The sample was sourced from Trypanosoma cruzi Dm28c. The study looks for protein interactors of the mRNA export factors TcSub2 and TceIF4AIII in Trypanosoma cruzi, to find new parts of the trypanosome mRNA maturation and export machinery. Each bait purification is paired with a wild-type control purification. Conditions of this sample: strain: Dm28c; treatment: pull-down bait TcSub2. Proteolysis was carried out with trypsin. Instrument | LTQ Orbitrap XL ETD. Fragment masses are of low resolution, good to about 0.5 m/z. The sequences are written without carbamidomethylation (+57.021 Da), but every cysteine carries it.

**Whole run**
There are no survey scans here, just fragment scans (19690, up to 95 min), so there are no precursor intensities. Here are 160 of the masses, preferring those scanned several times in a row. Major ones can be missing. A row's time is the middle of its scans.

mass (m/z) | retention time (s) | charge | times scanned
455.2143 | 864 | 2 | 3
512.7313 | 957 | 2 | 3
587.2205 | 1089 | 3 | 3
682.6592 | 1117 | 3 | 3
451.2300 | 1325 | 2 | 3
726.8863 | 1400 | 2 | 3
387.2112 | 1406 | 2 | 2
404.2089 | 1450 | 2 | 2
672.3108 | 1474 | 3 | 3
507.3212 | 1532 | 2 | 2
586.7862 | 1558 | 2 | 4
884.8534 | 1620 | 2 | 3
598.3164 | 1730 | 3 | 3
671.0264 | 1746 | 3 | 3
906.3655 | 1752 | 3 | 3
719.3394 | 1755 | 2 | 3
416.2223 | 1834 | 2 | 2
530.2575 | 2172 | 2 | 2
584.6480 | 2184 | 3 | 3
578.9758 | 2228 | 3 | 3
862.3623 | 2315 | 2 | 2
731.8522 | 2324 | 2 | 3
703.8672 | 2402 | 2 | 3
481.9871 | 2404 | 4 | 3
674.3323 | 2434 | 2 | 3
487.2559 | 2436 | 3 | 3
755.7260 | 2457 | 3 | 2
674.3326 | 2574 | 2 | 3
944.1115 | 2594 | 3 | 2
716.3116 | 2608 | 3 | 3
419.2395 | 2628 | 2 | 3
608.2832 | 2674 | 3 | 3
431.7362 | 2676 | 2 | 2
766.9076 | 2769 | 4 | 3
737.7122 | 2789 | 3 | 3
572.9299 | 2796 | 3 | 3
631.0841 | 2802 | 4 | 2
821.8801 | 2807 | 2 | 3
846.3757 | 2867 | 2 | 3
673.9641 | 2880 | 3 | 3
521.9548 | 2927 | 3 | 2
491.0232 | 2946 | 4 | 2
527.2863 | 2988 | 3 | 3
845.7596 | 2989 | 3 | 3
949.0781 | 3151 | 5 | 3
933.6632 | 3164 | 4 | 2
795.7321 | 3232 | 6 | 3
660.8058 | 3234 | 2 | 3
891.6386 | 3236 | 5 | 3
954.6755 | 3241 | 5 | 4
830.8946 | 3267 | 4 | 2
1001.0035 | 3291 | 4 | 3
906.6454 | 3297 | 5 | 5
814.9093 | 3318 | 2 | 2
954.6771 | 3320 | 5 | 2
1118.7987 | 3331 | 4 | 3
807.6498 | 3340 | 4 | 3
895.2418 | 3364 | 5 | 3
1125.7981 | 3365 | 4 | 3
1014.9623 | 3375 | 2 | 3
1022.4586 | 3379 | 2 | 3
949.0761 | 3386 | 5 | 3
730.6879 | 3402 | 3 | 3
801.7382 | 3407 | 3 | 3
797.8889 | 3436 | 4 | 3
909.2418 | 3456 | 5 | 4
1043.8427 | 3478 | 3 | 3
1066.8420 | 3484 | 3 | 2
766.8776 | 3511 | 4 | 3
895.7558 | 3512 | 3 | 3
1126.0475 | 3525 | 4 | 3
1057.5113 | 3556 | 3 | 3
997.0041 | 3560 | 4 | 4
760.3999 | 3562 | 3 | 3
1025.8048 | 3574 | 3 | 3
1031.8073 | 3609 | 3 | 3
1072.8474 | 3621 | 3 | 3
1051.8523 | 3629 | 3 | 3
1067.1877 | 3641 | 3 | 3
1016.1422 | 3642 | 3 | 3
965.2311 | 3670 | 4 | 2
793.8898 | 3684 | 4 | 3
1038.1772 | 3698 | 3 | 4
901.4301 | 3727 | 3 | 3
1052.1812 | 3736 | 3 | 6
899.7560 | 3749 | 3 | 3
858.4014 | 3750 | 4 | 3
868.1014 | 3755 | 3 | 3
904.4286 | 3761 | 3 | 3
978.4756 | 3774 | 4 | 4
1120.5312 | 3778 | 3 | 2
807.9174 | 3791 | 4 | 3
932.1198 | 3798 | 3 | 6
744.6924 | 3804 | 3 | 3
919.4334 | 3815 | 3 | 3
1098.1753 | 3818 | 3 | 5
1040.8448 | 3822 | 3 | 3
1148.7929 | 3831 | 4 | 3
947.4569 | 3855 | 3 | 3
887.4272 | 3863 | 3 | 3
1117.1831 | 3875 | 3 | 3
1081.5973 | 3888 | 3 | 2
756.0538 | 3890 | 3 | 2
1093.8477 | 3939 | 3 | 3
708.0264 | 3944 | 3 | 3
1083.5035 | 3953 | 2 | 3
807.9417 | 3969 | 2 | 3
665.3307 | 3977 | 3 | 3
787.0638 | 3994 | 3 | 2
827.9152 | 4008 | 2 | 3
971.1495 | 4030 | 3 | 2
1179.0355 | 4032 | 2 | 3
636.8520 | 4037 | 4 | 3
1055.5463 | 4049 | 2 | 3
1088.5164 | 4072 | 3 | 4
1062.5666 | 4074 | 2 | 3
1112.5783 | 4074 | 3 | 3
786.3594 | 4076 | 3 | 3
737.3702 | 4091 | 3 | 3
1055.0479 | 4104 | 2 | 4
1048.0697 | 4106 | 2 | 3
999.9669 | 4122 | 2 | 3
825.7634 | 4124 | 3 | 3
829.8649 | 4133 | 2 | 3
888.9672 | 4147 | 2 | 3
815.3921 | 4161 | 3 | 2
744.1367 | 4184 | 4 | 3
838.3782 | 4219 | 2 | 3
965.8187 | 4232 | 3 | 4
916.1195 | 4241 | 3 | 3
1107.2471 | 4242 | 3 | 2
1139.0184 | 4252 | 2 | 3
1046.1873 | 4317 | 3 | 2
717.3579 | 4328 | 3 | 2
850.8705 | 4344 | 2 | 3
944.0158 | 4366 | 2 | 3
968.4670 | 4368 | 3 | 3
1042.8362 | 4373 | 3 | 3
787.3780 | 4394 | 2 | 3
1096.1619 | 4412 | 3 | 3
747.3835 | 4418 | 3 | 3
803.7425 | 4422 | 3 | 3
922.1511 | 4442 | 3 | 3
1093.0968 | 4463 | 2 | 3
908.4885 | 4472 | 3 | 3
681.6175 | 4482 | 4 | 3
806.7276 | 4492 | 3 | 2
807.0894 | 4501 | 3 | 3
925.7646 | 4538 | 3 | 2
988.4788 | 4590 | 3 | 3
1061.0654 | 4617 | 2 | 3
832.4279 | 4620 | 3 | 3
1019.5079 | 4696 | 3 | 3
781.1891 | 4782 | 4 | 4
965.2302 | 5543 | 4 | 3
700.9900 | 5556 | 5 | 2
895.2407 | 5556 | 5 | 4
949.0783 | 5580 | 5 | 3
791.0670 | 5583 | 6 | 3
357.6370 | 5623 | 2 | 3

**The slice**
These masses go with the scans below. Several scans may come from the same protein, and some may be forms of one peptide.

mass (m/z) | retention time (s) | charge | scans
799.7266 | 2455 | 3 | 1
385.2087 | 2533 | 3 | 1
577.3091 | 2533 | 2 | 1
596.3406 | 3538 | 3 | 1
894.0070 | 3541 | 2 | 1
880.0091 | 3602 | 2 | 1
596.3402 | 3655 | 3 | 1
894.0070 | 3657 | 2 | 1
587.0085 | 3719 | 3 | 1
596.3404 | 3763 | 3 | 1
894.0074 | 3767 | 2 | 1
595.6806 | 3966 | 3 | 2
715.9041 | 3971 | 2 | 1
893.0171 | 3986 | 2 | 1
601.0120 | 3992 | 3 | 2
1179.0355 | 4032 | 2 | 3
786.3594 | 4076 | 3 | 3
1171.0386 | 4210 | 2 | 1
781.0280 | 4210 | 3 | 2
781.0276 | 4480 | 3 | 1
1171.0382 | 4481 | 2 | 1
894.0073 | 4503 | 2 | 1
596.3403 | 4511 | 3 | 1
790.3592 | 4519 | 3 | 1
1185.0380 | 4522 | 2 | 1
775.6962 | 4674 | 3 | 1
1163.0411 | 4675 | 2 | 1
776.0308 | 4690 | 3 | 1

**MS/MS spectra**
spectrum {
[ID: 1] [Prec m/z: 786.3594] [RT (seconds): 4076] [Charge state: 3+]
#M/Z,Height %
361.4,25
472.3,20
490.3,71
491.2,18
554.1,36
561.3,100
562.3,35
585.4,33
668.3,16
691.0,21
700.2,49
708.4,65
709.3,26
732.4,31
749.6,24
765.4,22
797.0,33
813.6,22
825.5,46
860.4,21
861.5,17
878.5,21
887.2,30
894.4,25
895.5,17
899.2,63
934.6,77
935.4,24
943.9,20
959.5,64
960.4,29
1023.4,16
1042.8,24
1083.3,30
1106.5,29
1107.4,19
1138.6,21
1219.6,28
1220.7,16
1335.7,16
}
Interpreted peaks: 361.4 [y3] | 472.3 [b5 or y4-H2O] | 490.3 [y4] | 491.2 [y4 isotope] | 554.1 [b10++] | 561.3 [y5] | 562.3 [y5 isotope] | 585.4 [b6] | 668.3 [b12++] | 691.0 [y12-H2O++] | 700.2 [y12++] | 708.4 [y6] | 709.3 [y6 isotope] | 732.4 [b13++ or b7] | 749.6 [y13++] | 765.4 [y7] | 797.0 [b14++] | 813.6 [y14++] | 825.5 [b15++] | 860.4 [b8] | 887.2 [y15++] | 894.4 [y8] | 895.5 [y8 isotope] | 899.2 [b16++] | 934.6 [b17++] | 943.9 [y16++] | 959.5 [b9] | 960.4 [b9 isotope] | 1023.4 [y9] | 1042.8 [b19++] | 1106.5 [b10] | 1107.4 [b10 isotope] | 1138.6 [y10] | 1219.6 [b11] | 1220.7 [b11 isotope]
Best match: EGADVLM(+15.99)QVM(+15.99)LDEEGFAESVR (99%)

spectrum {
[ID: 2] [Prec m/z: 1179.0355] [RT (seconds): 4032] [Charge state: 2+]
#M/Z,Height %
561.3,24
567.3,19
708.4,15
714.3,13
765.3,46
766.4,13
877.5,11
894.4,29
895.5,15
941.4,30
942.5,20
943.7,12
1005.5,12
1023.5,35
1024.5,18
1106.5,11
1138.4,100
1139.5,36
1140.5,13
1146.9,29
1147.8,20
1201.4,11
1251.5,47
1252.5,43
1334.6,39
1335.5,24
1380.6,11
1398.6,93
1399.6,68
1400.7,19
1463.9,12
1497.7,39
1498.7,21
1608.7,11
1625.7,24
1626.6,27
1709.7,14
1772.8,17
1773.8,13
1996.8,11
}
Same neutral mass as scan 1, in a different charge state. Recurring here: that scan's b10, y5, y6, y7, y8, y9 and y10.
Interpreted peaks: 561.3 [y5] | 567.3 [b6-H2O] | 708.4 [y6] | 714.3 [b7-H2O] | 765.3 [y7] | 766.4 [y7 isotope] | 894.4 [y8] | 895.5 [y8 isotope] | 941.4 [b9-H2O] | 1005.5 [y9-H2O] | 1023.5 [y9] | 1024.5 [y9 isotope] | 1106.5 [b10] | 1138.4 [y10] | 1139.5 [y10 isotope] | 1251.5 [y11] | 1252.5 [y11 isotope] | 1334.6 [b12] | 1335.5 [b12 isotope] | 1380.6 [y12-H2O] | 1398.6 [y12] | 1399.6 [y12 isotope] | 1497.7 [y13] | 1498.7 [y13 isotope] | 1608.7 [y14-NH3] | 1625.7 [y14] | 1626.6 [y14 isotope] | 1772.8 [y15] | 1773.8 [y15 isotope] | 1996.8 [b18]
Best match: EGADVLM(+15.99)QVM(+15.99)LDEEGFAESVR (99%)

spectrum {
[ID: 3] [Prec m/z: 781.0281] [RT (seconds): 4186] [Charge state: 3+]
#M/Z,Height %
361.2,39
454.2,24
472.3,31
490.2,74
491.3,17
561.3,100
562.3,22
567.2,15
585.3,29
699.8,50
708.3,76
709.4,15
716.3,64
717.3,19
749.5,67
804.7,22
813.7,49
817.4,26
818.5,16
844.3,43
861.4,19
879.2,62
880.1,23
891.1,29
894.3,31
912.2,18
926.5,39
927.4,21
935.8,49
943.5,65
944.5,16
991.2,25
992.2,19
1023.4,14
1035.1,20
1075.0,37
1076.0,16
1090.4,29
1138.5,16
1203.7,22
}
Against scan 1, this peptide measures about 15.99 Da lighter. Recurring here: scan 1's y5, y6, y8, y9, y10, y12++, y13++ and y14++. Moved by the same mass, divided by the ion's charge: scan 1's b8 to 844.3, b9 to 943.5, b10 to 1090.4, b11 to 1203.7, b15++ to 817.4.
Interpreted peaks: 361.2 [y3] | 454.2 [b5-H2O] | 472.3 [b5] | 490.2 [y4] | 491.3 [y4 isotope] | 561.3 [y5] | 562.3 [y5 isotope] | 585.3 [b6] | 699.8 [y12++] | 708.3 [y6] | 709.4 [y6 isotope] | 716.3 [b7] | 717.3 [b7 isotope] | 749.5 [y13++] | 813.7 [y14++] | 817.4 [b15++] | 844.3 [b8] | 879.2 [y15++] | 891.1 [b16++] | 894.3 [y8] | 926.5 [b17++] | 935.8 [y16++] | 943.5 [b9] | 944.5 [b9 isotope] | 991.2 [b18++] | 1023.4 [y9] | 1075.0 [b20-H2O++] | 1090.4 [b10] | 1138.5 [y10] | 1203.7 [b11]
Best match: EGADVLMQVM(+15.99)LDEEGFAESVR (99%)

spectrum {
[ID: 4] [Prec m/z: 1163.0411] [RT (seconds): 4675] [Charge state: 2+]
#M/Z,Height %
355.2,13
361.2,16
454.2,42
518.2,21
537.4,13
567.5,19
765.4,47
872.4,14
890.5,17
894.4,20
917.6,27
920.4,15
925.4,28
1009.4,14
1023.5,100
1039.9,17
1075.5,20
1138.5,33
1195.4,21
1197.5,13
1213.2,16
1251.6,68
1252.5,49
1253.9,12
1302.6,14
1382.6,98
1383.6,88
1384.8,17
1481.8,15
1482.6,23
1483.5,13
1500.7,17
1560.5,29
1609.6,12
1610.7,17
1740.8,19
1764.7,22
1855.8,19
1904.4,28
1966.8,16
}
Relative to scan 3, this peptide measures about 15.99 Da lighter. Recurring here: scan 3's y3, y8, y9 and y10.
Interpreted peaks: 355.2 [b4-H2O] | 361.2 [y3] | 454.2 [b5-H2O] | 765.4 [y7] | 894.4 [y8] | 925.4 [b9-H2O] | 1023.5 [y9] | 1138.5 [y10] | 1251.6 [y11] | 1252.5 [y11 isotope] | 1302.6 [b12] | 1382.6 [y12] | 1383.6 [y12 isotope] | 1481.8 [y13] | 1560.5 [b14] | 1740.8 [y15] | 1764.7 [b16]
Best match: EGADVLMQVMLDEEGFAESVR (99%)

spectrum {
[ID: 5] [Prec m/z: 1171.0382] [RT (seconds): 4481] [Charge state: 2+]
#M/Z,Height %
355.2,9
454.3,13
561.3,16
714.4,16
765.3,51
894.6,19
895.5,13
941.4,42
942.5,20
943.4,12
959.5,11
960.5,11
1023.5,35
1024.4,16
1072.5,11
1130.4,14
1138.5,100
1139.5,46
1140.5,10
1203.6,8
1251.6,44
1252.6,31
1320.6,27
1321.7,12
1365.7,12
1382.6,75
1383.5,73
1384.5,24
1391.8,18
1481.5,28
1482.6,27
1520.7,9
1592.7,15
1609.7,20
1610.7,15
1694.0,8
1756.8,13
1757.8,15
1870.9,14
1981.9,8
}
Same neutral mass as scan 3, at another charge, but 5 min later. A modification may sit on another residue here, which would move the fragments between the two sites. The peaks in common include scan 3's b11, y5, y8, y9 and y10.
Interpreted peaks: 355.2 [b4-H2O] | 454.3 [b5-H2O] | 561.3 [y5] | 714.4 [b7-H2O] | 765.3 [y7] | 894.6 [y8] | 895.5 [y8 isotope] | 941.4 [b9-H2O] | 959.5 [b9] | 1023.5 [y9] | 1024.4 [y9 isotope] | 1072.5 [b10-H2O] | 1138.5 [y10] | 1139.5 [y10 isotope] | 1203.6 [b11] | 1251.6 [y11] | 1252.6 [y11 isotope] | 1365.7 [y12-NH3] | 1382.6 [y12] | 1383.5 [y12 isotope] | 1481.5 [y13] | 1482.6 [y13 isotope] | 1592.7 [y14-NH3] | 1609.7 [y14] | 1610.7 [y14 isotope] | 1756.8 [y15] | 1757.8 [y15 isotope]
Best match: EGADVLM(+15.99)QVMLDEEGFAESVR (99%)

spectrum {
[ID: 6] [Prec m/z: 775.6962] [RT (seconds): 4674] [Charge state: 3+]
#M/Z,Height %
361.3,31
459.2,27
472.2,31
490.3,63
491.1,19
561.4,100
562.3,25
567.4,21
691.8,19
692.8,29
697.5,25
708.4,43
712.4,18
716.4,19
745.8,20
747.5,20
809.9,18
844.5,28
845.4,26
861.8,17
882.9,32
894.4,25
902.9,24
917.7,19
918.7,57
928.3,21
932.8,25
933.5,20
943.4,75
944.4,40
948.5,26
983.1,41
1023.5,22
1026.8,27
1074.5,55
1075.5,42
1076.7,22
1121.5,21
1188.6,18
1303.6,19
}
The same neutral mass as scan 4, at another charge and at about the same time. Shared peaks include scan 4's y3, y8 and y9.
Interpreted peaks: 361.3 [y3] | 472.2 [b5] | 490.3 [y4] | 491.1 [y4 isotope] | 561.4 [y5] | 562.3 [y5 isotope] | 567.4 [b6-H2O] | 691.8 [y12++] | 708.4 [y6] | 716.4 [b7 or b13++] | 747.5 [y7-H2O] | 844.5 [b8] | 882.9 [b16++] | 894.4 [y8] | 918.7 [b17++] | 943.4 [b9] | 944.4 [b9 isotope] | 983.1 [b18++] | 1023.5 [y9] | 1026.8 [b19++] | 1074.5 [b10] | 1075.5 [b10 isotope] | 1121.5 [y10-NH3]
Best match: EGADVLMQVMLDEEGFAESVR (99%)

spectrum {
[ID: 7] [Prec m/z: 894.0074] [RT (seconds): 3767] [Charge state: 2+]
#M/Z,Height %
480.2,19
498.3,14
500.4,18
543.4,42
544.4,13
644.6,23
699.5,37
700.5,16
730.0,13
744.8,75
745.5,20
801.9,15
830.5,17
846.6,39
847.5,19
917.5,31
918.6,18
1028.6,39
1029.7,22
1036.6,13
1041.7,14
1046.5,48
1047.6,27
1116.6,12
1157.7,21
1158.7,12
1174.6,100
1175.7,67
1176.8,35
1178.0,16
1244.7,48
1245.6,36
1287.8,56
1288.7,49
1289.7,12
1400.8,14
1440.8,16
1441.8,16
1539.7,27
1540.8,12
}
Interpreted peaks: 500.4 [b5] | 543.4 [y5] | 544.4 [y5 isotope] | 644.6 [y11++] | 699.5 [y6] | 700.5 [y6 isotope] | 744.8 [y13++] | 801.9 [y14++] | 846.6 [y7] | 847.5 [y7 isotope] | 917.5 [y8] | 918.6 [y8 isotope] | 1046.5 [y9] | 1047.6 [y9 isotope] | 1157.7 [y10-NH3] | 1158.7 [y10-NH3 isotope] | 1174.6 [y10] | 1175.7 [y10 isotope] | 1244.7 [b11] | 1245.6 [b11 isotope] | 1287.8 [y11] | 1288.7 [y11 isotope] | 1400.8 [y12] | 1440.8 [b13] | 1441.8 [b13 isotope] | 1539.7 [b14] | 1540.8 [b14 isotope]
Best match: ALDSLIQT(+27.99)AFRPVVTK (90%)

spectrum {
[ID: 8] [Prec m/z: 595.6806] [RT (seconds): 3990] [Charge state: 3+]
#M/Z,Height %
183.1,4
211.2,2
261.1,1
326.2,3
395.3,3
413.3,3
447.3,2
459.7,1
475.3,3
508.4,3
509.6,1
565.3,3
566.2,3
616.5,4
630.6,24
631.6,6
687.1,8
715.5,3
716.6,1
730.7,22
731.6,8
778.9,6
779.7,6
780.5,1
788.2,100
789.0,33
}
Interpreted peaks: 183.1 [a2] | 211.2 [b2] | 326.2 [b3] | 395.3 [b4-H2O] | 413.3 [b4] | 508.4 [b5-H2O] | 509.6 [b5-H2O isotope] | 630.6 [y11++] | 687.1 [y12++] | 730.7 [y13++] | 778.9 [y14-H2O++] | 788.2 [y14++]
Best match: (+26.02)-ALDSLIQTAFRPVVTK (35%); alternatively none of these (65%)

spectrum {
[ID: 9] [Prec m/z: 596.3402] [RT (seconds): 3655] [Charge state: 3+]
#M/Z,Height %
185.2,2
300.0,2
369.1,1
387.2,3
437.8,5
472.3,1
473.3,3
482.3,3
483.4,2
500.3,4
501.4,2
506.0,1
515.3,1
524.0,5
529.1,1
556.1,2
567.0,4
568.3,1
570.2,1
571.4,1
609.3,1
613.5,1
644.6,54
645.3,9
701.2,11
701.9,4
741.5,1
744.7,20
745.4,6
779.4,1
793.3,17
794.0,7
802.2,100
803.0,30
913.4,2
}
The same neutral mass as scan 7, at another charge, but 2 min earlier. A modification may sit on another residue here, which would move the fragments between the two sites. The peaks in common include scan 7's b5, y11++, y13++ and y14++.
Interpreted peaks: 185.2 [b2] | 387.2 [b4] | 437.8 [y7++] | 473.3 [y8++] | 482.3 [b5-H2O] | 500.3 [b5] | 524.0 [y9++] | 644.6 [y11++] | 701.2 [y12++] | 744.7 [y13++] | 793.3 [y14-H2O++ or y14-NH3++] | 802.2 [y14++] | 913.4 [b9]
Best match: ALDSLIQTAFRPVVT(+27.99)K (85%); alternatively none of these (15%)

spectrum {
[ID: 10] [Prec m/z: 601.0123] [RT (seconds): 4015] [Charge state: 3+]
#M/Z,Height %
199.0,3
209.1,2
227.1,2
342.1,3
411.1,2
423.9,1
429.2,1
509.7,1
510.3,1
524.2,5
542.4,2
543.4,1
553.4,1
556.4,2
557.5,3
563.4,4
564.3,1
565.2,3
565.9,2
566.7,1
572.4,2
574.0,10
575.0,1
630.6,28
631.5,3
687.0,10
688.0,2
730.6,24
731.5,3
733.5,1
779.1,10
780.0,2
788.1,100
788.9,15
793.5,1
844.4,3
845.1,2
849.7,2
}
Interpreted peaks: 199.0 [a2] | 209.1 [b2-H2O] | 342.1 [b3] | 411.1 [b4-H2O] | 524.2 [b5-H2O] | 563.4 [y15+++] | 574.0 [y10++] | 630.6 [y11++] | 687.0 [y12++] | 730.6 [y13++] | 779.1 [y14-H2O++] | 788.1 [y14++] | 844.4 [y15++]
Best match: (+42.01)-ALDSLIQTAFRPVVTK (85%); alternatively none of these (15%)

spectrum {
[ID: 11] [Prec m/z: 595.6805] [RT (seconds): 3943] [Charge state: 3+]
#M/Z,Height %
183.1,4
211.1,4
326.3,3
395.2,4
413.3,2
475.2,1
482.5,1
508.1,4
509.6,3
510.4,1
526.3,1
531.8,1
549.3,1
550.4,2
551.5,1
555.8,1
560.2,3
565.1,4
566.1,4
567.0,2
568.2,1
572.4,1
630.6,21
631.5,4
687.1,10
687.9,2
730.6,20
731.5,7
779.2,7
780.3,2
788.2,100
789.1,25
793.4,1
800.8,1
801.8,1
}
Interpreted peaks: 183.1 [a2] | 211.1 [b2] | 326.3 [b3] | 395.2 [b4-H2O] | 413.3 [b4] | 565.1 [y10-H2O++] | 630.6 [y11++] | 687.1 [y12++] | 730.6 [y13++] | 779.2 [y14-H2O++] | 788.2 [y14++]
Best match: (+26.02)-ALDSLIQTAFRPVVTK (35%); alternatively none of these (65%)

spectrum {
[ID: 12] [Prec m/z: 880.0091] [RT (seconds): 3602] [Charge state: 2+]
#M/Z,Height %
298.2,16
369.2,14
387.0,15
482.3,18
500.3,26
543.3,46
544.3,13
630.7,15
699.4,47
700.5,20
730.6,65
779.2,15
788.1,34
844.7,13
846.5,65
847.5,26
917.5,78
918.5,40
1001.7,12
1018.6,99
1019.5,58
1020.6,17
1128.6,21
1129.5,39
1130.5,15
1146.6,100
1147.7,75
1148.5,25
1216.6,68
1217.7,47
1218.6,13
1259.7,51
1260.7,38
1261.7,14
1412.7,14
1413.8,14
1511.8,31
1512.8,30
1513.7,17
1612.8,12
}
Relative to scan 9, the neutral mass is about 28.00 Da lighter. Recurring here: scan 9's b4 and b5. Shifted by that mass, divided by the ion's charge: that scan's y11++ to 630.7, y13++ to 730.6, y14++ to 788.1.
Interpreted peaks: 369.2 [b4-H2O] | 387.0 [b4] | 482.3 [b5-H2O] | 500.3 [b5] | 543.3 [y5] | 544.3 [y5 isotope] | 630.7 [y11++] | 699.4 [y6] | 700.5 [y6 isotope] | 730.6 [y13++] | 788.1 [y14++] | 844.7 [y15++] | 846.5 [y7] | 847.5 [y7 isotope] | 917.5 [y8] | 918.5 [y8 isotope] | 1018.6 [y9] | 1019.5 [y9 isotope] | 1128.6 [y10-H2O] | 1146.6 [y10] | 1147.7 [y10 isotope] | 1216.6 [b11] | 1217.7 [b11 isotope] | 1259.7 [y11] | 1260.7 [y11 isotope] | 1412.7 [b13] | 1413.8 [b13 isotope] | 1511.8 [b14] | 1512.8 [b14 isotope] | 1612.8 [b15]
Best match: ALDSLIQTAFRPVVTK (99%)

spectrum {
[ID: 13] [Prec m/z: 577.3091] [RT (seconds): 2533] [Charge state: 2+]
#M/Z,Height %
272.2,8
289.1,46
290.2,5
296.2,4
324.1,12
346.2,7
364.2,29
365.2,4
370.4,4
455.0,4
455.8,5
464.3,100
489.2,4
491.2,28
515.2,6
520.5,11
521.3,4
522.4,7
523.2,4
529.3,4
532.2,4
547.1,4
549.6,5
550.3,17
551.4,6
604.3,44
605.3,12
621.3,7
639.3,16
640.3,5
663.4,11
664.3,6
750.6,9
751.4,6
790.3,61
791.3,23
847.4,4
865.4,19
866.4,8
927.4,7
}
Interpreted peaks: 272.2 [y2-NH3] | 289.1 [y2] | 346.2 [b3-H2O] | 364.2 [b3] | 365.2 [b3 isotope] | 464.3 [y7++] | 491.2 [y4] | 522.4 [a4] | 532.2 [b4-H2O] | 550.3 [b4] | 551.4 [b4 isotope] | 604.3 [y5] | 605.3 [y5 isotope] | 663.4 [b5] | 664.3 [b5 isotope] | 790.3 [y6] | 791.3 [y6 isotope] | 847.4 [b7-H2O] | 865.4 [b7] | 866.4 [b7 isotope] | 927.4 [y7]
Best match: LLHWISDNR (99%)

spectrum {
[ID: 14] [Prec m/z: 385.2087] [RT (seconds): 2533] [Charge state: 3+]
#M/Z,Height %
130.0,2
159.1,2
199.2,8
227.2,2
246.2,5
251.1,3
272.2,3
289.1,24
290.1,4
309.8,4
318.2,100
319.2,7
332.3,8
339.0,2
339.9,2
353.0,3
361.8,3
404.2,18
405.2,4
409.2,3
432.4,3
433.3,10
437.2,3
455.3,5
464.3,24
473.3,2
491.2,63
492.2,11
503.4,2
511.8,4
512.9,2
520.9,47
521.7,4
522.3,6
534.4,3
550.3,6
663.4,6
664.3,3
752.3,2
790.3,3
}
Same neutral mass as scan 13, in a different charge state and at about the same time. Shared peaks include that scan's b4, b5, y2, y4, y6 and y7++.
Interpreted peaks: 159.1 [imm(W)] | 199.2 [a2] | 227.2 [b2] | 246.2 [y4++] | 272.2 [y2-NH3] | 289.1 [y2] | 332.3 [b5++] | 404.2 [y3] | 405.2 [y3 isotope] | 433.3 [b7++] | 464.3 [y7++] | 491.2 [y4] | 492.2 [y4 isotope] | 520.9 [y8++] | 550.3 [b4] | 663.4 [b5] | 664.3 [b5 isotope] | 790.3 [y6]
Best match: LLHWISDNR (99%)

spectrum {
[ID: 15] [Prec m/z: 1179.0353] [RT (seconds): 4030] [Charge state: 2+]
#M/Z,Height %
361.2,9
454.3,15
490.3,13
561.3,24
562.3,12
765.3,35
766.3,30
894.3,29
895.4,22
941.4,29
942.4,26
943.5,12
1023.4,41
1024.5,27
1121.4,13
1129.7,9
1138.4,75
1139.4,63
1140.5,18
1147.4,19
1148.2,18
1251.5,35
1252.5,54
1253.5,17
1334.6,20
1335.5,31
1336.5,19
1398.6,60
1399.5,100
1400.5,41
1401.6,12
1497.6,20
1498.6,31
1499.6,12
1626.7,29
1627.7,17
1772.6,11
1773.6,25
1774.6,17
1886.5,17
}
Same neutral mass as scan 1, in a different charge state. Shared peaks include scan 1's y3, y4, y5, y7, y8, y9 and y10.
Interpreted peaks: 361.2 [y3] | 454.3 [b5-H2O] | 490.3 [y4] | 561.3 [y5] | 765.3 [y7] | 894.3 [y8] | 941.4 [b9-H2O] | 1023.4 [y9] | 1024.5 [y9 isotope] | 1121.4 [y10-NH3] | 1138.4 [y10] | 1139.4 [y10 isotope] | 1251.5 [y11] | 1334.6 [b12] | 1398.6 [y12] | 1497.6 [y13] | 1772.6 [y15]
Best match: EGADVLM(+15.99)QVM(+15.99)LDEEGFAESVR (99%)

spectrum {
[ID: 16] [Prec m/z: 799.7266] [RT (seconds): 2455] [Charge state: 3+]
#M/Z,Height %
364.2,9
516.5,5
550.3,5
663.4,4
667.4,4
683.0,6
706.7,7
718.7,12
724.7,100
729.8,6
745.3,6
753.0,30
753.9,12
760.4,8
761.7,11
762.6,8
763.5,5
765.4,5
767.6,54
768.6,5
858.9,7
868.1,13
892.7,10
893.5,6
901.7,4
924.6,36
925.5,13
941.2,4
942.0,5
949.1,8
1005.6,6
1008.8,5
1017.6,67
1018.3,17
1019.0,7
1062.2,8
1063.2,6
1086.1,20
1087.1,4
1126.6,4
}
Relative to scan 14, this peptide measures about 1243.55 Da heavier. Shared peaks include scan 14's b4 and b5. Shifted by that mass, divided by the ion's charge: that scan's y4++ to 868.1 (y14++ here), y7++ to 1086.1 (y17++ here).
Interpreted peaks: 364.2 [b3] | 516.5 [y4] | 550.3 [b4] | 663.4 [b5] | 718.7 [y17-H2O+++ or y17-NH3+++] | 724.7 [y17+++] | 753.0 [y12++ or b12-H2O++] | 761.7 [b12++] | 868.1 [y14++] | 924.6 [y15++] | 1005.6 [b16++] | 1017.6 [y16++] | 1062.2 [b17++] | 1086.1 [y17++]
Best match: LLHWIS(+27.99)DNRETEDEDQLKK (85%); alternatively none of these (15%)

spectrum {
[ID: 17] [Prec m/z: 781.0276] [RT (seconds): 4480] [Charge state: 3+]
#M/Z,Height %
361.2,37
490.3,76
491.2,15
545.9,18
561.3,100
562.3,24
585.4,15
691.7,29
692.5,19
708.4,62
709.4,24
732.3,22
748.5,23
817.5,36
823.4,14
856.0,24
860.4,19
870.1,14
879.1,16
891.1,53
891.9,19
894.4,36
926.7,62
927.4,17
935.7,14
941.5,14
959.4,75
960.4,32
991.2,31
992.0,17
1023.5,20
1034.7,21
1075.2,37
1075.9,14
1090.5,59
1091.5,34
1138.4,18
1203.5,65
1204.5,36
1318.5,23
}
Same neutral mass as scan 5, at another charge and at about the same time. Recurring here: scan 5's b9, b11, y5, y8, y9 and y10.
Interpreted peaks: 361.2 [y3] | 490.3 [y4] | 491.2 [y4 isotope] | 545.9 [b10++] | 561.3 [y5] | 562.3 [y5 isotope] | 585.4 [b6] | 691.7 [y12++] | 708.4 [y6] | 709.4 [y6 isotope] | 732.3 [b7] | 817.5 [b15++] | 860.4 [b8] | 870.1 [y15-H2O++] | 879.1 [y15++] | 891.1 [b16++] | 894.4 [y8] | 926.7 [b17++] | 935.7 [y16++] | 941.5 [b9-H2O] | 959.4 [b9] | 960.4 [b9 isotope] | 991.2 [b18++] | 1023.5 [y9] | 1034.7 [b19++] | 1075.2 [b20-H2O++] | 1090.5 [b10] | 1091.5 [b10 isotope] | 1138.4 [y10] | 1203.5 [b11] | 1204.5 [b11 isotope] | 1318.5 [b12]
Best match: EGADVLM(+15.99)QVMLDEEGFAESVR (99%)

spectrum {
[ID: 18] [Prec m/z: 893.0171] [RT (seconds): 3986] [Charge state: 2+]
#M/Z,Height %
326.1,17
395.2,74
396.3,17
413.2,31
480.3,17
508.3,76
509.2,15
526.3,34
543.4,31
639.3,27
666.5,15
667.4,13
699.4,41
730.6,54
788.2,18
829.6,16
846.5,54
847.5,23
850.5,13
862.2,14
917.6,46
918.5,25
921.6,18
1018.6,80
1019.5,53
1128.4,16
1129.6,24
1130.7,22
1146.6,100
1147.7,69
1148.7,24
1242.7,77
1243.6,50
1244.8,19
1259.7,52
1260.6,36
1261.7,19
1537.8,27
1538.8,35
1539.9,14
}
Compared with scan 12, the neutral mass is about 26.02 Da heavier. Shared peaks include that scan's y6, y7, y8, y9, y10, y11, y13++ and y14++. Moved by the same mass: scan 12's b4 to 413.2, b5 to 526.3, b11 to 1242.7, b14 to 1537.8.
Interpreted peaks: 326.1 [b3] | 395.2 [b4-H2O] | 396.3 [b4-H2O isotope] | 413.2 [b4] | 508.3 [b5-H2O] | 509.2 [b5-H2O isotope] | 526.3 [b5] | 543.4 [y5] | 639.3 [b6] | 699.4 [y6] | 730.6 [y13++] | 788.2 [y14++] | 846.5 [y7] | 847.5 [y7 isotope] | 850.5 [b8-H2O] | 917.6 [y8] | 918.5 [y8 isotope] | 921.6 [b9-H2O] | 1018.6 [y9] | 1019.5 [y9 isotope] | 1129.6 [y10-NH3] | 1146.6 [y10] | 1147.7 [y10 isotope] | 1242.7 [b11] | 1243.6 [b11 isotope] | 1259.7 [y11] | 1260.6 [y11 isotope] | 1537.8 [b14]
Best match: (+26.02)-ALDSLIQTAFRPVVTK (90%)

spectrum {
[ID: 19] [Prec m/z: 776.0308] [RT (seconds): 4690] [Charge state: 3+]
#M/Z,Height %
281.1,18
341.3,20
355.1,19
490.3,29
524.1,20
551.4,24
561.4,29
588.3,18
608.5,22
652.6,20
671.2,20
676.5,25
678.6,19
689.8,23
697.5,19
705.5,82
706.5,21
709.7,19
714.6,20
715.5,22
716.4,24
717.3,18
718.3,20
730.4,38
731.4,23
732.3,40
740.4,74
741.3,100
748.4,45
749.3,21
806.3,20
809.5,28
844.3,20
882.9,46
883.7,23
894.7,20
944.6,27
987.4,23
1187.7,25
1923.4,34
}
Interpreted peaks: 281.1 [y5++] | 355.1 [b4-H2O or y6++] | 490.3 [y4] | 561.4 [y5] | 716.4 [b7 or b13++] | 732.3 [y13-H2O++] | 741.3 [y13++] | 748.4 [y7-NH3] | 749.3 [y7-NH3 isotope] | 809.5 [b15++] | 844.3 [b8] | 882.9 [b16++] | 894.7 [y8] | 1187.7 [b11]
Best match: EGADVLMQVMLDEEGFAESVR isolated at M+1 (90%)

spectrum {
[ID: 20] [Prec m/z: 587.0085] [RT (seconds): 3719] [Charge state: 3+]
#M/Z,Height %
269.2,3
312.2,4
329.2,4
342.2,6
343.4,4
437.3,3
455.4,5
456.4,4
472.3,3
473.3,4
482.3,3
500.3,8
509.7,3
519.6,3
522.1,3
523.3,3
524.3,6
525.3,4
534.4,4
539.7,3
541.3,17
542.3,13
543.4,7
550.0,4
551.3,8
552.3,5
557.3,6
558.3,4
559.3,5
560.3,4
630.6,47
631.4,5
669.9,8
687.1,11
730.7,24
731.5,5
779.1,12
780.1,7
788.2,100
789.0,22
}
The same neutral mass as scan 12, in a different charge state, but 2 min later. Recurring here: scan 12's b5, y11++, y13++ and y14++.
Interpreted peaks: 329.2 [y3-H2O] | 500.3 [b5] | 630.6 [y11++] | 687.1 [y12++] | 730.7 [y13++] | 779.1 [y14-H2O++] | 788.2 [y14++]
Best match: ALDSLIQTAFRPVVTK (90%)

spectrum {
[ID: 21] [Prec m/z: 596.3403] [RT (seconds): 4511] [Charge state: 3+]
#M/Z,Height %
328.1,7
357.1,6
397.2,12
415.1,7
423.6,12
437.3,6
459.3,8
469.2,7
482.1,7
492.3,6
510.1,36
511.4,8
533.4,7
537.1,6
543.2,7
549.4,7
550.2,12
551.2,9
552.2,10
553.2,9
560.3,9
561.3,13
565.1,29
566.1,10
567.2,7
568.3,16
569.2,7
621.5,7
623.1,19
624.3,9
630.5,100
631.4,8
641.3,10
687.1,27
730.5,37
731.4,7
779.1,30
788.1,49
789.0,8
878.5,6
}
Against scan 20, the neutral mass is about 28.00 Da heavier. The peaks in common include that scan's y11++, y12++, y13++ and y14++.
Interpreted peaks: 328.1 [b3] | 397.2 [b4-H2O] | 415.1 [b4] | 459.3 [y8++] | 510.1 [y9++] | 543.2 [y5] | 565.1 [y10-H2O++] | 623.1 [b11++] | 630.5 [y11++] | 641.3 [b6] | 687.1 [y12++] | 730.5 [y13++] | 779.1 [y14-H2O++] | 788.1 [y14++]
Best match: (+27.99)-ALDSLIQTAFRPVVTK (80%); alternatively none of these (20%)

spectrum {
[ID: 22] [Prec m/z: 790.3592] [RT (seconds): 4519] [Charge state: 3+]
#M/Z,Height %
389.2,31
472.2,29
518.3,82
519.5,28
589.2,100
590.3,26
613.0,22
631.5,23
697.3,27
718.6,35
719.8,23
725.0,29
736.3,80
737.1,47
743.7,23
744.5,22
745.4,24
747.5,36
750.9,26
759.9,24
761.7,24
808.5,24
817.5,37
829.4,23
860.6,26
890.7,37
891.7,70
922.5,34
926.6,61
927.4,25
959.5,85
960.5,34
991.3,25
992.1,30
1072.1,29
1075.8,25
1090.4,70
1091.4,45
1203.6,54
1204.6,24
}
Relative to scan 3, the neutral mass is about 27.99 Da heavier. Shared peaks include that scan's b5, b10, b11, b15++, b16++, b17++ and b18++. Shifted by that mass: scan 3's y3 to 389.2, y4 to 518.3, y5 to 589.2, y6 to 736.3, y8 to 922.5.
Interpreted peaks: 389.2 [y3] | 472.2 [b5] | 518.3 [y4] | 519.5 [y4 isotope] | 589.2 [y5] | 590.3 [y5 isotope] | 631.5 [y11-H2O++] | 736.3 [y6] | 737.1 [y6 isotope] | 808.5 [b15-H2O++] | 817.5 [b15++] | 860.6 [b8] | 890.7 [b16++] | 922.5 [y8] | 926.6 [b17++] | 959.5 [b9] | 960.5 [b9 isotope] | 991.3 [b18++] | 1090.4 [b10] | 1091.4 [b10 isotope] | 1203.6 [b11] | 1204.6 [b11 isotope]
Best match: EGADVLM(+15.99)QVMLDEEGFAES(+27.99)VR (85%); alternatively none of these (15%)

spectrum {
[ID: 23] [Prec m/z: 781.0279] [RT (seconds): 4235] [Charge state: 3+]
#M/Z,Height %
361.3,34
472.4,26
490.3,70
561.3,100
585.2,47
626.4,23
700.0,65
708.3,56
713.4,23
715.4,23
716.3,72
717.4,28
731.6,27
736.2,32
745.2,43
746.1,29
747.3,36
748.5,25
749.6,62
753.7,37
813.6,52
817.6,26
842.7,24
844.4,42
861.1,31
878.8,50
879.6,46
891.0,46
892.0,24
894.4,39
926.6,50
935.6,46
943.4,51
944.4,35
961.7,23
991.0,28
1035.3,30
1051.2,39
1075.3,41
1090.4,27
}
The same precursor as scan 3. Recurring here: scan 3's y5, y6, y8, y12++, y13++, y14++, y15++ and y16++.
Interpreted peaks: 361.3 [y3] | 490.3 [y4] | 561.3 [y5] | 585.2 [b6] | 626.4 [y11++] | 700.0 [y12++] | 708.3 [y6] | 715.4 [b13-H2O++] | 716.3 [b7] | 717.4 [b7 isotope] | 749.6 [y13++] | 813.6 [y14++] | 817.6 [b15++] | 844.4 [b8] | 878.8 [y15++] | 891.0 [b16++] | 894.4 [y8] | 926.6 [b17++] | 935.6 [y16++] | 943.4 [b9] | 944.4 [b9 isotope] | 991.0 [b18++] | 1090.4 [b10]
Best match: EGADVLMQVM(+15.99)LDEEGFAESVR (99%)

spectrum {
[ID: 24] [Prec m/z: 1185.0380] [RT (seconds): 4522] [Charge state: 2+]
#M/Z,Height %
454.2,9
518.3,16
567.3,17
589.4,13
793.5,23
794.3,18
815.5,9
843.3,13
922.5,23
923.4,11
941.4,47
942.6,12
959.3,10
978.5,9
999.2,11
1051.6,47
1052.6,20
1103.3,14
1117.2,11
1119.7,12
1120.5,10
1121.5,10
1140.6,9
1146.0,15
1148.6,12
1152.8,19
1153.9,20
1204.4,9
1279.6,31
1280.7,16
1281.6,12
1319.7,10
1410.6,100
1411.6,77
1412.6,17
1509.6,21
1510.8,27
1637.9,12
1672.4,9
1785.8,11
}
The same neutral mass as scan 22, at another charge and at about the same time. Shared peaks include scan 22's b9, y4, y5 and y8.
Interpreted peaks: 454.2 [b5-H2O] | 518.3 [y4] | 567.3 [b6-H2O] | 589.4 [y5] | 793.5 [y7] | 843.3 [b8-NH3] | 922.5 [y8] | 923.4 [y8 isotope] | 941.4 [b9-H2O] | 959.3 [b9] | 999.2 [y17++] | 1051.6 [y9] | 1052.6 [y9 isotope] | 1148.6 [y10-H2O] | 1279.6 [y11] | 1280.7 [y11 isotope] | 1410.6 [y12] | 1411.6 [y12 isotope] | 1509.6 [y13] | 1637.9 [y14]
Best match: EGADVLM(+15.99)QVMLDEEGFAES(+27.99)VR (85%); alternatively none of these (15%)

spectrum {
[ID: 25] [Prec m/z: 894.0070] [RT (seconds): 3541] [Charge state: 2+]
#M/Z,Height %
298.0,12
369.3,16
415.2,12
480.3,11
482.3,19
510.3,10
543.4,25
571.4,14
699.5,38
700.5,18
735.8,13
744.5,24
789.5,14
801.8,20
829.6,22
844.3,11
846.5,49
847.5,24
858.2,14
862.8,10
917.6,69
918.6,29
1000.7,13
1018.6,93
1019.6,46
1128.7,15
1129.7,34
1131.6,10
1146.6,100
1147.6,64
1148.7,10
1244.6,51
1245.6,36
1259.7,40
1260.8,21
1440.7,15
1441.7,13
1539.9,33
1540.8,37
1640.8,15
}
The same precursor as scan 7, but 4 min earlier. A modification may sit on another residue here, which would move the fragments between the two sites. The peaks in common include that scan's b13, b14, y5, y6, y7, y8, y13++ and y14++.
Interpreted peaks: 415.2 [b4] | 543.4 [y5] | 699.5 [y6] | 700.5 [y6 isotope] | 744.5 [y13++] | 801.8 [y14++] | 846.5 [y7] | 847.5 [y7 isotope] | 917.6 [y8] | 918.6 [y8 isotope] | 1000.7 [y9-H2O] | 1018.6 [y9] | 1019.6 [y9 isotope] | 1128.7 [y10-H2O] | 1146.6 [y10] | 1147.6 [y10 isotope] | 1244.6 [b11] | 1245.6 [b11 isotope] | 1259.7 [y11] | 1260.8 [y11 isotope] | 1440.7 [b13] | 1441.7 [b13 isotope] | 1539.9 [b14] | 1540.8 [b14 isotope] | 1640.8 [b15]
Best match: ALDS(+27.99)LIQTAFRPVVTK (85%); alternatively none of these (15%)

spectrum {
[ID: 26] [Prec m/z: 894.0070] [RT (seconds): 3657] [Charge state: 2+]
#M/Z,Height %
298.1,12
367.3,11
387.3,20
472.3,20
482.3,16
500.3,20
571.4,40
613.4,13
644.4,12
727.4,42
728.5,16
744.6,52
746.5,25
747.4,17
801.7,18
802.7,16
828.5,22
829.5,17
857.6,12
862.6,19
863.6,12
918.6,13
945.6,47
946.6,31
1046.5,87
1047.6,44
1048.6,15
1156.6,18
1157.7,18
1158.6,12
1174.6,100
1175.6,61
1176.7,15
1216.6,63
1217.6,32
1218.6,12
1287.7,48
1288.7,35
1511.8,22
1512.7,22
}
The same neutral mass as scan 9, in a different charge state and at about the same time. Shared peaks include that scan's b4, b5, y11++ and y13++.
Interpreted peaks: 387.3 [b4] | 472.3 [a5] | 482.3 [b5-H2O] | 500.3 [b5] | 571.4 [y5] | 613.4 [b6] | 644.4 [y11++] | 727.4 [y6] | 728.5 [y6 isotope] | 744.6 [y13++] | 945.6 [y8] | 946.6 [y8 isotope] | 1046.5 [y9] | 1047.6 [y9 isotope] | 1156.6 [y10-H2O] | 1174.6 [y10] | 1175.6 [y10 isotope] | 1216.6 [b11] | 1217.6 [b11 isotope] | 1287.7 [y11] | 1288.7 [y11 isotope] | 1511.8 [b14] | 1512.7 [b14 isotope]
Best match: ALDSLIQTAFRPVVT(+27.99)K (90%)

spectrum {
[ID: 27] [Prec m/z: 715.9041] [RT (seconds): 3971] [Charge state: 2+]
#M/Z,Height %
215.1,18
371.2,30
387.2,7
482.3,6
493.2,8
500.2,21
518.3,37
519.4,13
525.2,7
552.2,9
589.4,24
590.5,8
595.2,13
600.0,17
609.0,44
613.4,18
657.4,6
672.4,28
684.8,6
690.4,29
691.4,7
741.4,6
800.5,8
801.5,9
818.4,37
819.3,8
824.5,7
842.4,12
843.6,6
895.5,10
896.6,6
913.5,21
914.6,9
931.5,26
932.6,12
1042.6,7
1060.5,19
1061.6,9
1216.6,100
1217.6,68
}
Relative to scan 12, the neutral mass is about 328.21 Da lighter. Shared peaks include that scan's b4, b5 and b11. Shifted by that mass: that scan's y5 to 215.1 (y2 here), y6 to 371.2 (y3 here), y7 to 518.3 (y4 here), y8 to 589.4 (y5 here), y9 to 690.4 (y6 here).
Interpreted peaks: 215.1 [y2] | 371.2 [y3] | 387.2 [b4] | 482.3 [b5-H2O] | 500.2 [b5] | 518.3 [y4] | 519.4 [y4 isotope] | 589.4 [y5] | 590.5 [y5 isotope] | 609.0 [b11++] | 613.4 [b6] | 657.4 [b12++] | 672.4 [y6-H2O] | 690.4 [y6] | 691.4 [y6 isotope] | 741.4 [b7] | 800.5 [y7-H2O] | 801.5 [y7-NH3] | 818.4 [y7] | 819.3 [y7 isotope] | 824.5 [b8-H2O] | 842.4 [b8] | 843.6 [b8 isotope] | 895.5 [b9-H2O] | 913.5 [b9] | 914.6 [b9 isotope] | 931.5 [y8] | 932.6 [y8 isotope] | 1042.6 [b10-H2O] | 1060.5 [b10] | 1061.6 [b10 isotope] | 1216.6 [b11] | 1217.6 [b11 isotope]
Best match: ALDSLIQTAFRPV (99%)

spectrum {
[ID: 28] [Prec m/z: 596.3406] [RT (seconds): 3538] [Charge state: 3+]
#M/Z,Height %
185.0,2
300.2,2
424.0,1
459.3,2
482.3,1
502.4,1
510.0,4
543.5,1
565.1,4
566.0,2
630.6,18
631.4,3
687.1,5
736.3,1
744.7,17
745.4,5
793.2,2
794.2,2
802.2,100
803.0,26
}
Against scan 20, this peptide measures about 28.00 Da heavier. Shared peaks include scan 20's y11++ and y12++. Shifted by that mass, divided by the ion's charge: scan 20's y13++ to 744.7, y14++ to 802.2.
Interpreted peaks: 300.2 [b3] | 510.0 [y9++] | 630.6 [y11++] | 687.1 [y12++] | 744.7 [y13++] | 793.2 [y14-H2O++] | 802.2 [y14++]
Best match: ALDS(+27.99)LIQTAFRPVVTK (85%); alternatively none of these (15%)

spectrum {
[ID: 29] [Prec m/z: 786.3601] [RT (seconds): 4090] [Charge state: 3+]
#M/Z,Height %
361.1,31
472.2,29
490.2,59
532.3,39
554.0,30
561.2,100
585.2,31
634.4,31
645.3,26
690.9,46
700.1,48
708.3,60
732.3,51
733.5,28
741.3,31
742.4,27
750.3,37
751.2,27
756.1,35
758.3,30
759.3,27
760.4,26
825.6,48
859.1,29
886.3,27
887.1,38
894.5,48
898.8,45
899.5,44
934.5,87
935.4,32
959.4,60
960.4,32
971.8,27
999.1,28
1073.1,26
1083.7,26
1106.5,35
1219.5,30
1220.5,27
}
The same neutral mass as scan 2, at another charge. Shared peaks include that scan's b10, y5, y6 and y8.
Interpreted peaks: 361.1 [y3] | 472.2 [b5 or y4-H2O] | 490.2 [y4] | 554.0 [b10++] | 561.2 [y5] | 585.2 [b6] | 700.1 [y12++] | 708.3 [y6] | 732.3 [b13++ or b7] | 825.6 [b15++] | 887.1 [y15++] | 894.5 [y8] | 898.8 [b16++] | 934.5 [b17++] | 959.4 [b9] | 960.4 [b9 isotope] | 999.1 [b18++] | 1106.5 [b10] | 1219.5 [b11] | 1220.5 [b11 isotope]
Best match: EGADVLM(+15.99)QVM(+15.99)LDEEGFAESVR (99%)

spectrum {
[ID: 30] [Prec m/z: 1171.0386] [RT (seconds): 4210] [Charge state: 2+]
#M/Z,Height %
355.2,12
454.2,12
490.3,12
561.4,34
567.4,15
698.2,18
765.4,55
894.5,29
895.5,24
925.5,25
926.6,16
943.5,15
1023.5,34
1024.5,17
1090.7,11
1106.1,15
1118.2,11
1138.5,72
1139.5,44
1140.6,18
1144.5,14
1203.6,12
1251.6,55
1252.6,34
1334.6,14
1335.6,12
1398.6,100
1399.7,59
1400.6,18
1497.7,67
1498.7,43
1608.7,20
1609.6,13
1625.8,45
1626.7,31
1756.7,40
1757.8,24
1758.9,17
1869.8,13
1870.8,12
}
Same neutral mass as scan 3, at another charge and at about the same time. The peaks in common include scan 3's b9, b10, b11, y4, y5, y8, y9 and y10.
Interpreted peaks: 355.2 [b4-H2O] | 454.2 [b5-H2O] | 490.3 [y4] | 561.4 [y5] | 567.4 [b6-H2O] | 698.2 [b7-H2O] | 765.4 [y7] | 894.5 [y8] | 925.5 [b9-H2O] | 926.6 [b9-H2O isotope] | 943.5 [b9] | 1023.5 [y9] | 1024.5 [y9 isotope] | 1090.7 [b10] | 1138.5 [y10] | 1139.5 [y10 isotope] | 1203.6 [b11] | 1251.6 [y11] | 1252.6 [y11 isotope] | 1398.6 [y12] | 1399.7 [y12 isotope] | 1497.7 [y13] | 1498.7 [y13 isotope] | 1608.7 [y14-NH3] | 1609.6 [y14-NH3 isotope] | 1625.8 [y14] | 1626.7 [y14 isotope] | 1756.7 [y15] | 1757.8 [y15 isotope] | 1869.8 [y16] | 1870.8 [y16 isotope]
Best match: EGADVLMQVM(+15.99)LDEEGFAESVR (99%)

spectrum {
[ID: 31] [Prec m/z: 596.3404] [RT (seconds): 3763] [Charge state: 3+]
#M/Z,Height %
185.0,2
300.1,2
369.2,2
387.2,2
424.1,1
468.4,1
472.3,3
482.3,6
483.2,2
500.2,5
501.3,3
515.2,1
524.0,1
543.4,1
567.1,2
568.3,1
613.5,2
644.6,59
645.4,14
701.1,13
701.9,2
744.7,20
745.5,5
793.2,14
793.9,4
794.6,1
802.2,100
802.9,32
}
The same neutral mass as scan 26, at another charge, but 2 min later. A modification may sit on another residue here, which would move the fragments between the two sites. The peaks in common include that scan's b5, y11++ and y13++.
Interpreted peaks: 300.1 [b3] | 472.3 [a5] | 482.3 [b5-H2O] | 483.2 [b5-H2O isotope] | 500.2 [b5] | 644.6 [y11++] | 701.1 [y12++] | 744.7 [y13++] | 793.2 [y14-H2O++] | 802.2 [y14++]
Best match: ALDSLIQT(+27.99)AFRPVVTK (80%); alternatively ALDSLIQTAFRPVVT(+27.99)K (5%); alternatively none of these (15%)
These differ only in where the modification sits.

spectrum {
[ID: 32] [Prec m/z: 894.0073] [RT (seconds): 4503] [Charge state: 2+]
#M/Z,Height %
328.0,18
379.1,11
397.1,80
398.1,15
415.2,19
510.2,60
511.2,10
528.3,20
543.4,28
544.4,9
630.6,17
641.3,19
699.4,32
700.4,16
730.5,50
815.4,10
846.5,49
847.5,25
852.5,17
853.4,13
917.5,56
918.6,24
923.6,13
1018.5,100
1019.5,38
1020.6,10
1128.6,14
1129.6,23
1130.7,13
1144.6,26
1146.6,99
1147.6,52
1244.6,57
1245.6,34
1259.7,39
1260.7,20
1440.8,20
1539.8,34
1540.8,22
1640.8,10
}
The same precursor as scan 7, but 12 min later. A modification may sit on another residue here, which would move the fragments between the two sites. The peaks in common include that scan's b11, b13, b14, y5, y6, y7 and y8.
Interpreted peaks: 328.0 [b3] | 397.1 [b4-H2O] | 398.1 [b4-H2O isotope] | 415.2 [b4] | 510.2 [b5-H2O] | 511.2 [b5-H2O isotope] | 528.3 [b5] | 543.4 [y5] | 544.4 [y5 isotope] | 630.6 [y11++] | 641.3 [b6] | 699.4 [y6] | 700.4 [y6 isotope] | 730.5 [y13++] | 846.5 [y7] | 847.5 [y7 isotope] | 852.5 [b8-H2O] | 917.5 [y8] | 918.6 [y8 isotope] | 923.6 [b9-H2O] | 1018.5 [y9] | 1019.5 [y9 isotope] | 1128.6 [y10-H2O] | 1129.6 [y10-NH3] | 1130.7 [y10-NH3 isotope] | 1146.6 [y10] | 1147.6 [y10 isotope] | 1244.6 [b11] | 1245.6 [b11 isotope] | 1259.7 [y11] | 1260.7 [y11 isotope] | 1440.8 [b13] | 1539.8 [b14] | 1540.8 [b14 isotope] | 1640.8 [b15]
Best match: (+27.99)-ALDSLIQTAFRPVVTK (90%)

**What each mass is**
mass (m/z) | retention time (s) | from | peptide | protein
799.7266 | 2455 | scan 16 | LLHWIS(+27.99)DNRETEDEDQLKK | Uncharacterized protein (V5BFQ6)
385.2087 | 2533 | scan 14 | LLHWISDNR | Uncharacterized protein (V5BFQ6)
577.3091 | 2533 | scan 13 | LLHWISDNR | Uncharacterized protein (V5BFQ6)
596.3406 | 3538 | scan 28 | ALDS(+27.99)LIQTAFRPVVTK | Uncharacterized protein (V5BFQ6)
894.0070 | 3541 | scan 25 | ALDS(+27.99)LIQTAFRPVVTK | Uncharacterized protein (V5BFQ6)
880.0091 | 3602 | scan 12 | ALDSLIQTAFRPVVTK | Uncharacterized protein (V5BFQ6)
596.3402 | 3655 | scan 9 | ALDSLIQTAFRPVVT(+27.99)K | Uncharacterized protein (V5BFQ6)
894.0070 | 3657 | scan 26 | ALDSLIQTAFRPVVT(+27.99)K | Uncharacterized protein (V5BFQ6)
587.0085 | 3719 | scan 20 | ALDSLIQTAFRPVVTK | Uncharacterized protein (V5BFQ6)
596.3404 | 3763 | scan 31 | ALDSLIQT(+27.99)AFRPVVTK (site uncertain) | Uncharacterized protein (V5BFQ6)
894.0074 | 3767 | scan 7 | ALDSLIQT(+27.99)AFRPVVTK | Uncharacterized protein (V5BFQ6)
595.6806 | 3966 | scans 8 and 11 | (+26.02)-ALDSLIQTAFRPVVTK (only a guess) | Uncharacterized protein (V5BFQ6), if the peptide is right
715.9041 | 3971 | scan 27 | ALDSLIQTAFRPV | Uncharacterized protein (V5BFQ6)
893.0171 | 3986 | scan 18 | (+26.02)-ALDSLIQTAFRPVVTK | Uncharacterized protein (V5BFQ6)
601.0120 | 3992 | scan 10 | (+42.01)-ALDSLIQTAFRPVVTK | Uncharacterized protein (V5BFQ6)
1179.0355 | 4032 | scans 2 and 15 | EGADVLM(+15.99)QVM(+15.99)LDEEGFAESVR | Uncharacterized protein (V5BFQ6)
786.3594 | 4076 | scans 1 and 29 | EGADVLM(+15.99)QVM(+15.99)LDEEGFAESVR | Uncharacterized protein (V5BFQ6)
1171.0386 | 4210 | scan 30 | EGADVLMQVM(+15.99)LDEEGFAESVR | Uncharacterized protein (V5BFQ6)
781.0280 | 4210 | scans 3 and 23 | EGADVLMQVM(+15.99)LDEEGFAESVR | Uncharacterized protein (V5BFQ6)
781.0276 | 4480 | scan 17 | EGADVLM(+15.99)QVMLDEEGFAESVR | Uncharacterized protein (V5BFQ6)
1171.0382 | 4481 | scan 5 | EGADVLM(+15.99)QVMLDEEGFAESVR | Uncharacterized protein (V5BFQ6)
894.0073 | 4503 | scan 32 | (+27.99)-ALDSLIQTAFRPVVTK | Uncharacterized protein (V5BFQ6)
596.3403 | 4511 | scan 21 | (+27.99)-ALDSLIQTAFRPVVTK (uncertain) | Uncharacterized protein (V5BFQ6), if the peptide is right
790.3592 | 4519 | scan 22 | EGADVLM(+15.99)QVMLDEEGFAES(+27.99)VR | Uncharacterized protein (V5BFQ6)
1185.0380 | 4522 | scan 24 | EGADVLM(+15.99)QVMLDEEGFAES(+27.99)VR | Uncharacterized protein (V5BFQ6)
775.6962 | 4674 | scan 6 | EGADVLMQVMLDEEGFAESVR | Uncharacterized protein (V5BFQ6)
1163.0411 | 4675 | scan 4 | EGADVLMQVMLDEEGFAESVR | Uncharacterized protein (V5BFQ6)
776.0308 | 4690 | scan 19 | EGADVLMQVMLDEEGFAESVR isolated at M+1 | Uncharacterized protein (V5BFQ6)

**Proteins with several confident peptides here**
- Scans 1, 2, 3, 4, 5, 6, 7, 9, 10, 12, 13, 14, 15, 16, 17, 18, 19, 20, 22, 23, 24, 25, 26, 27, 28, 29, 30, 31 and 32: 5 peptides of Uncharacterized protein (TCDM_06825, V5BFQ6). These scans cover residues 155-175 and 181-215 of its 562 residues. Scans 8, 11 and 21 may belong here too.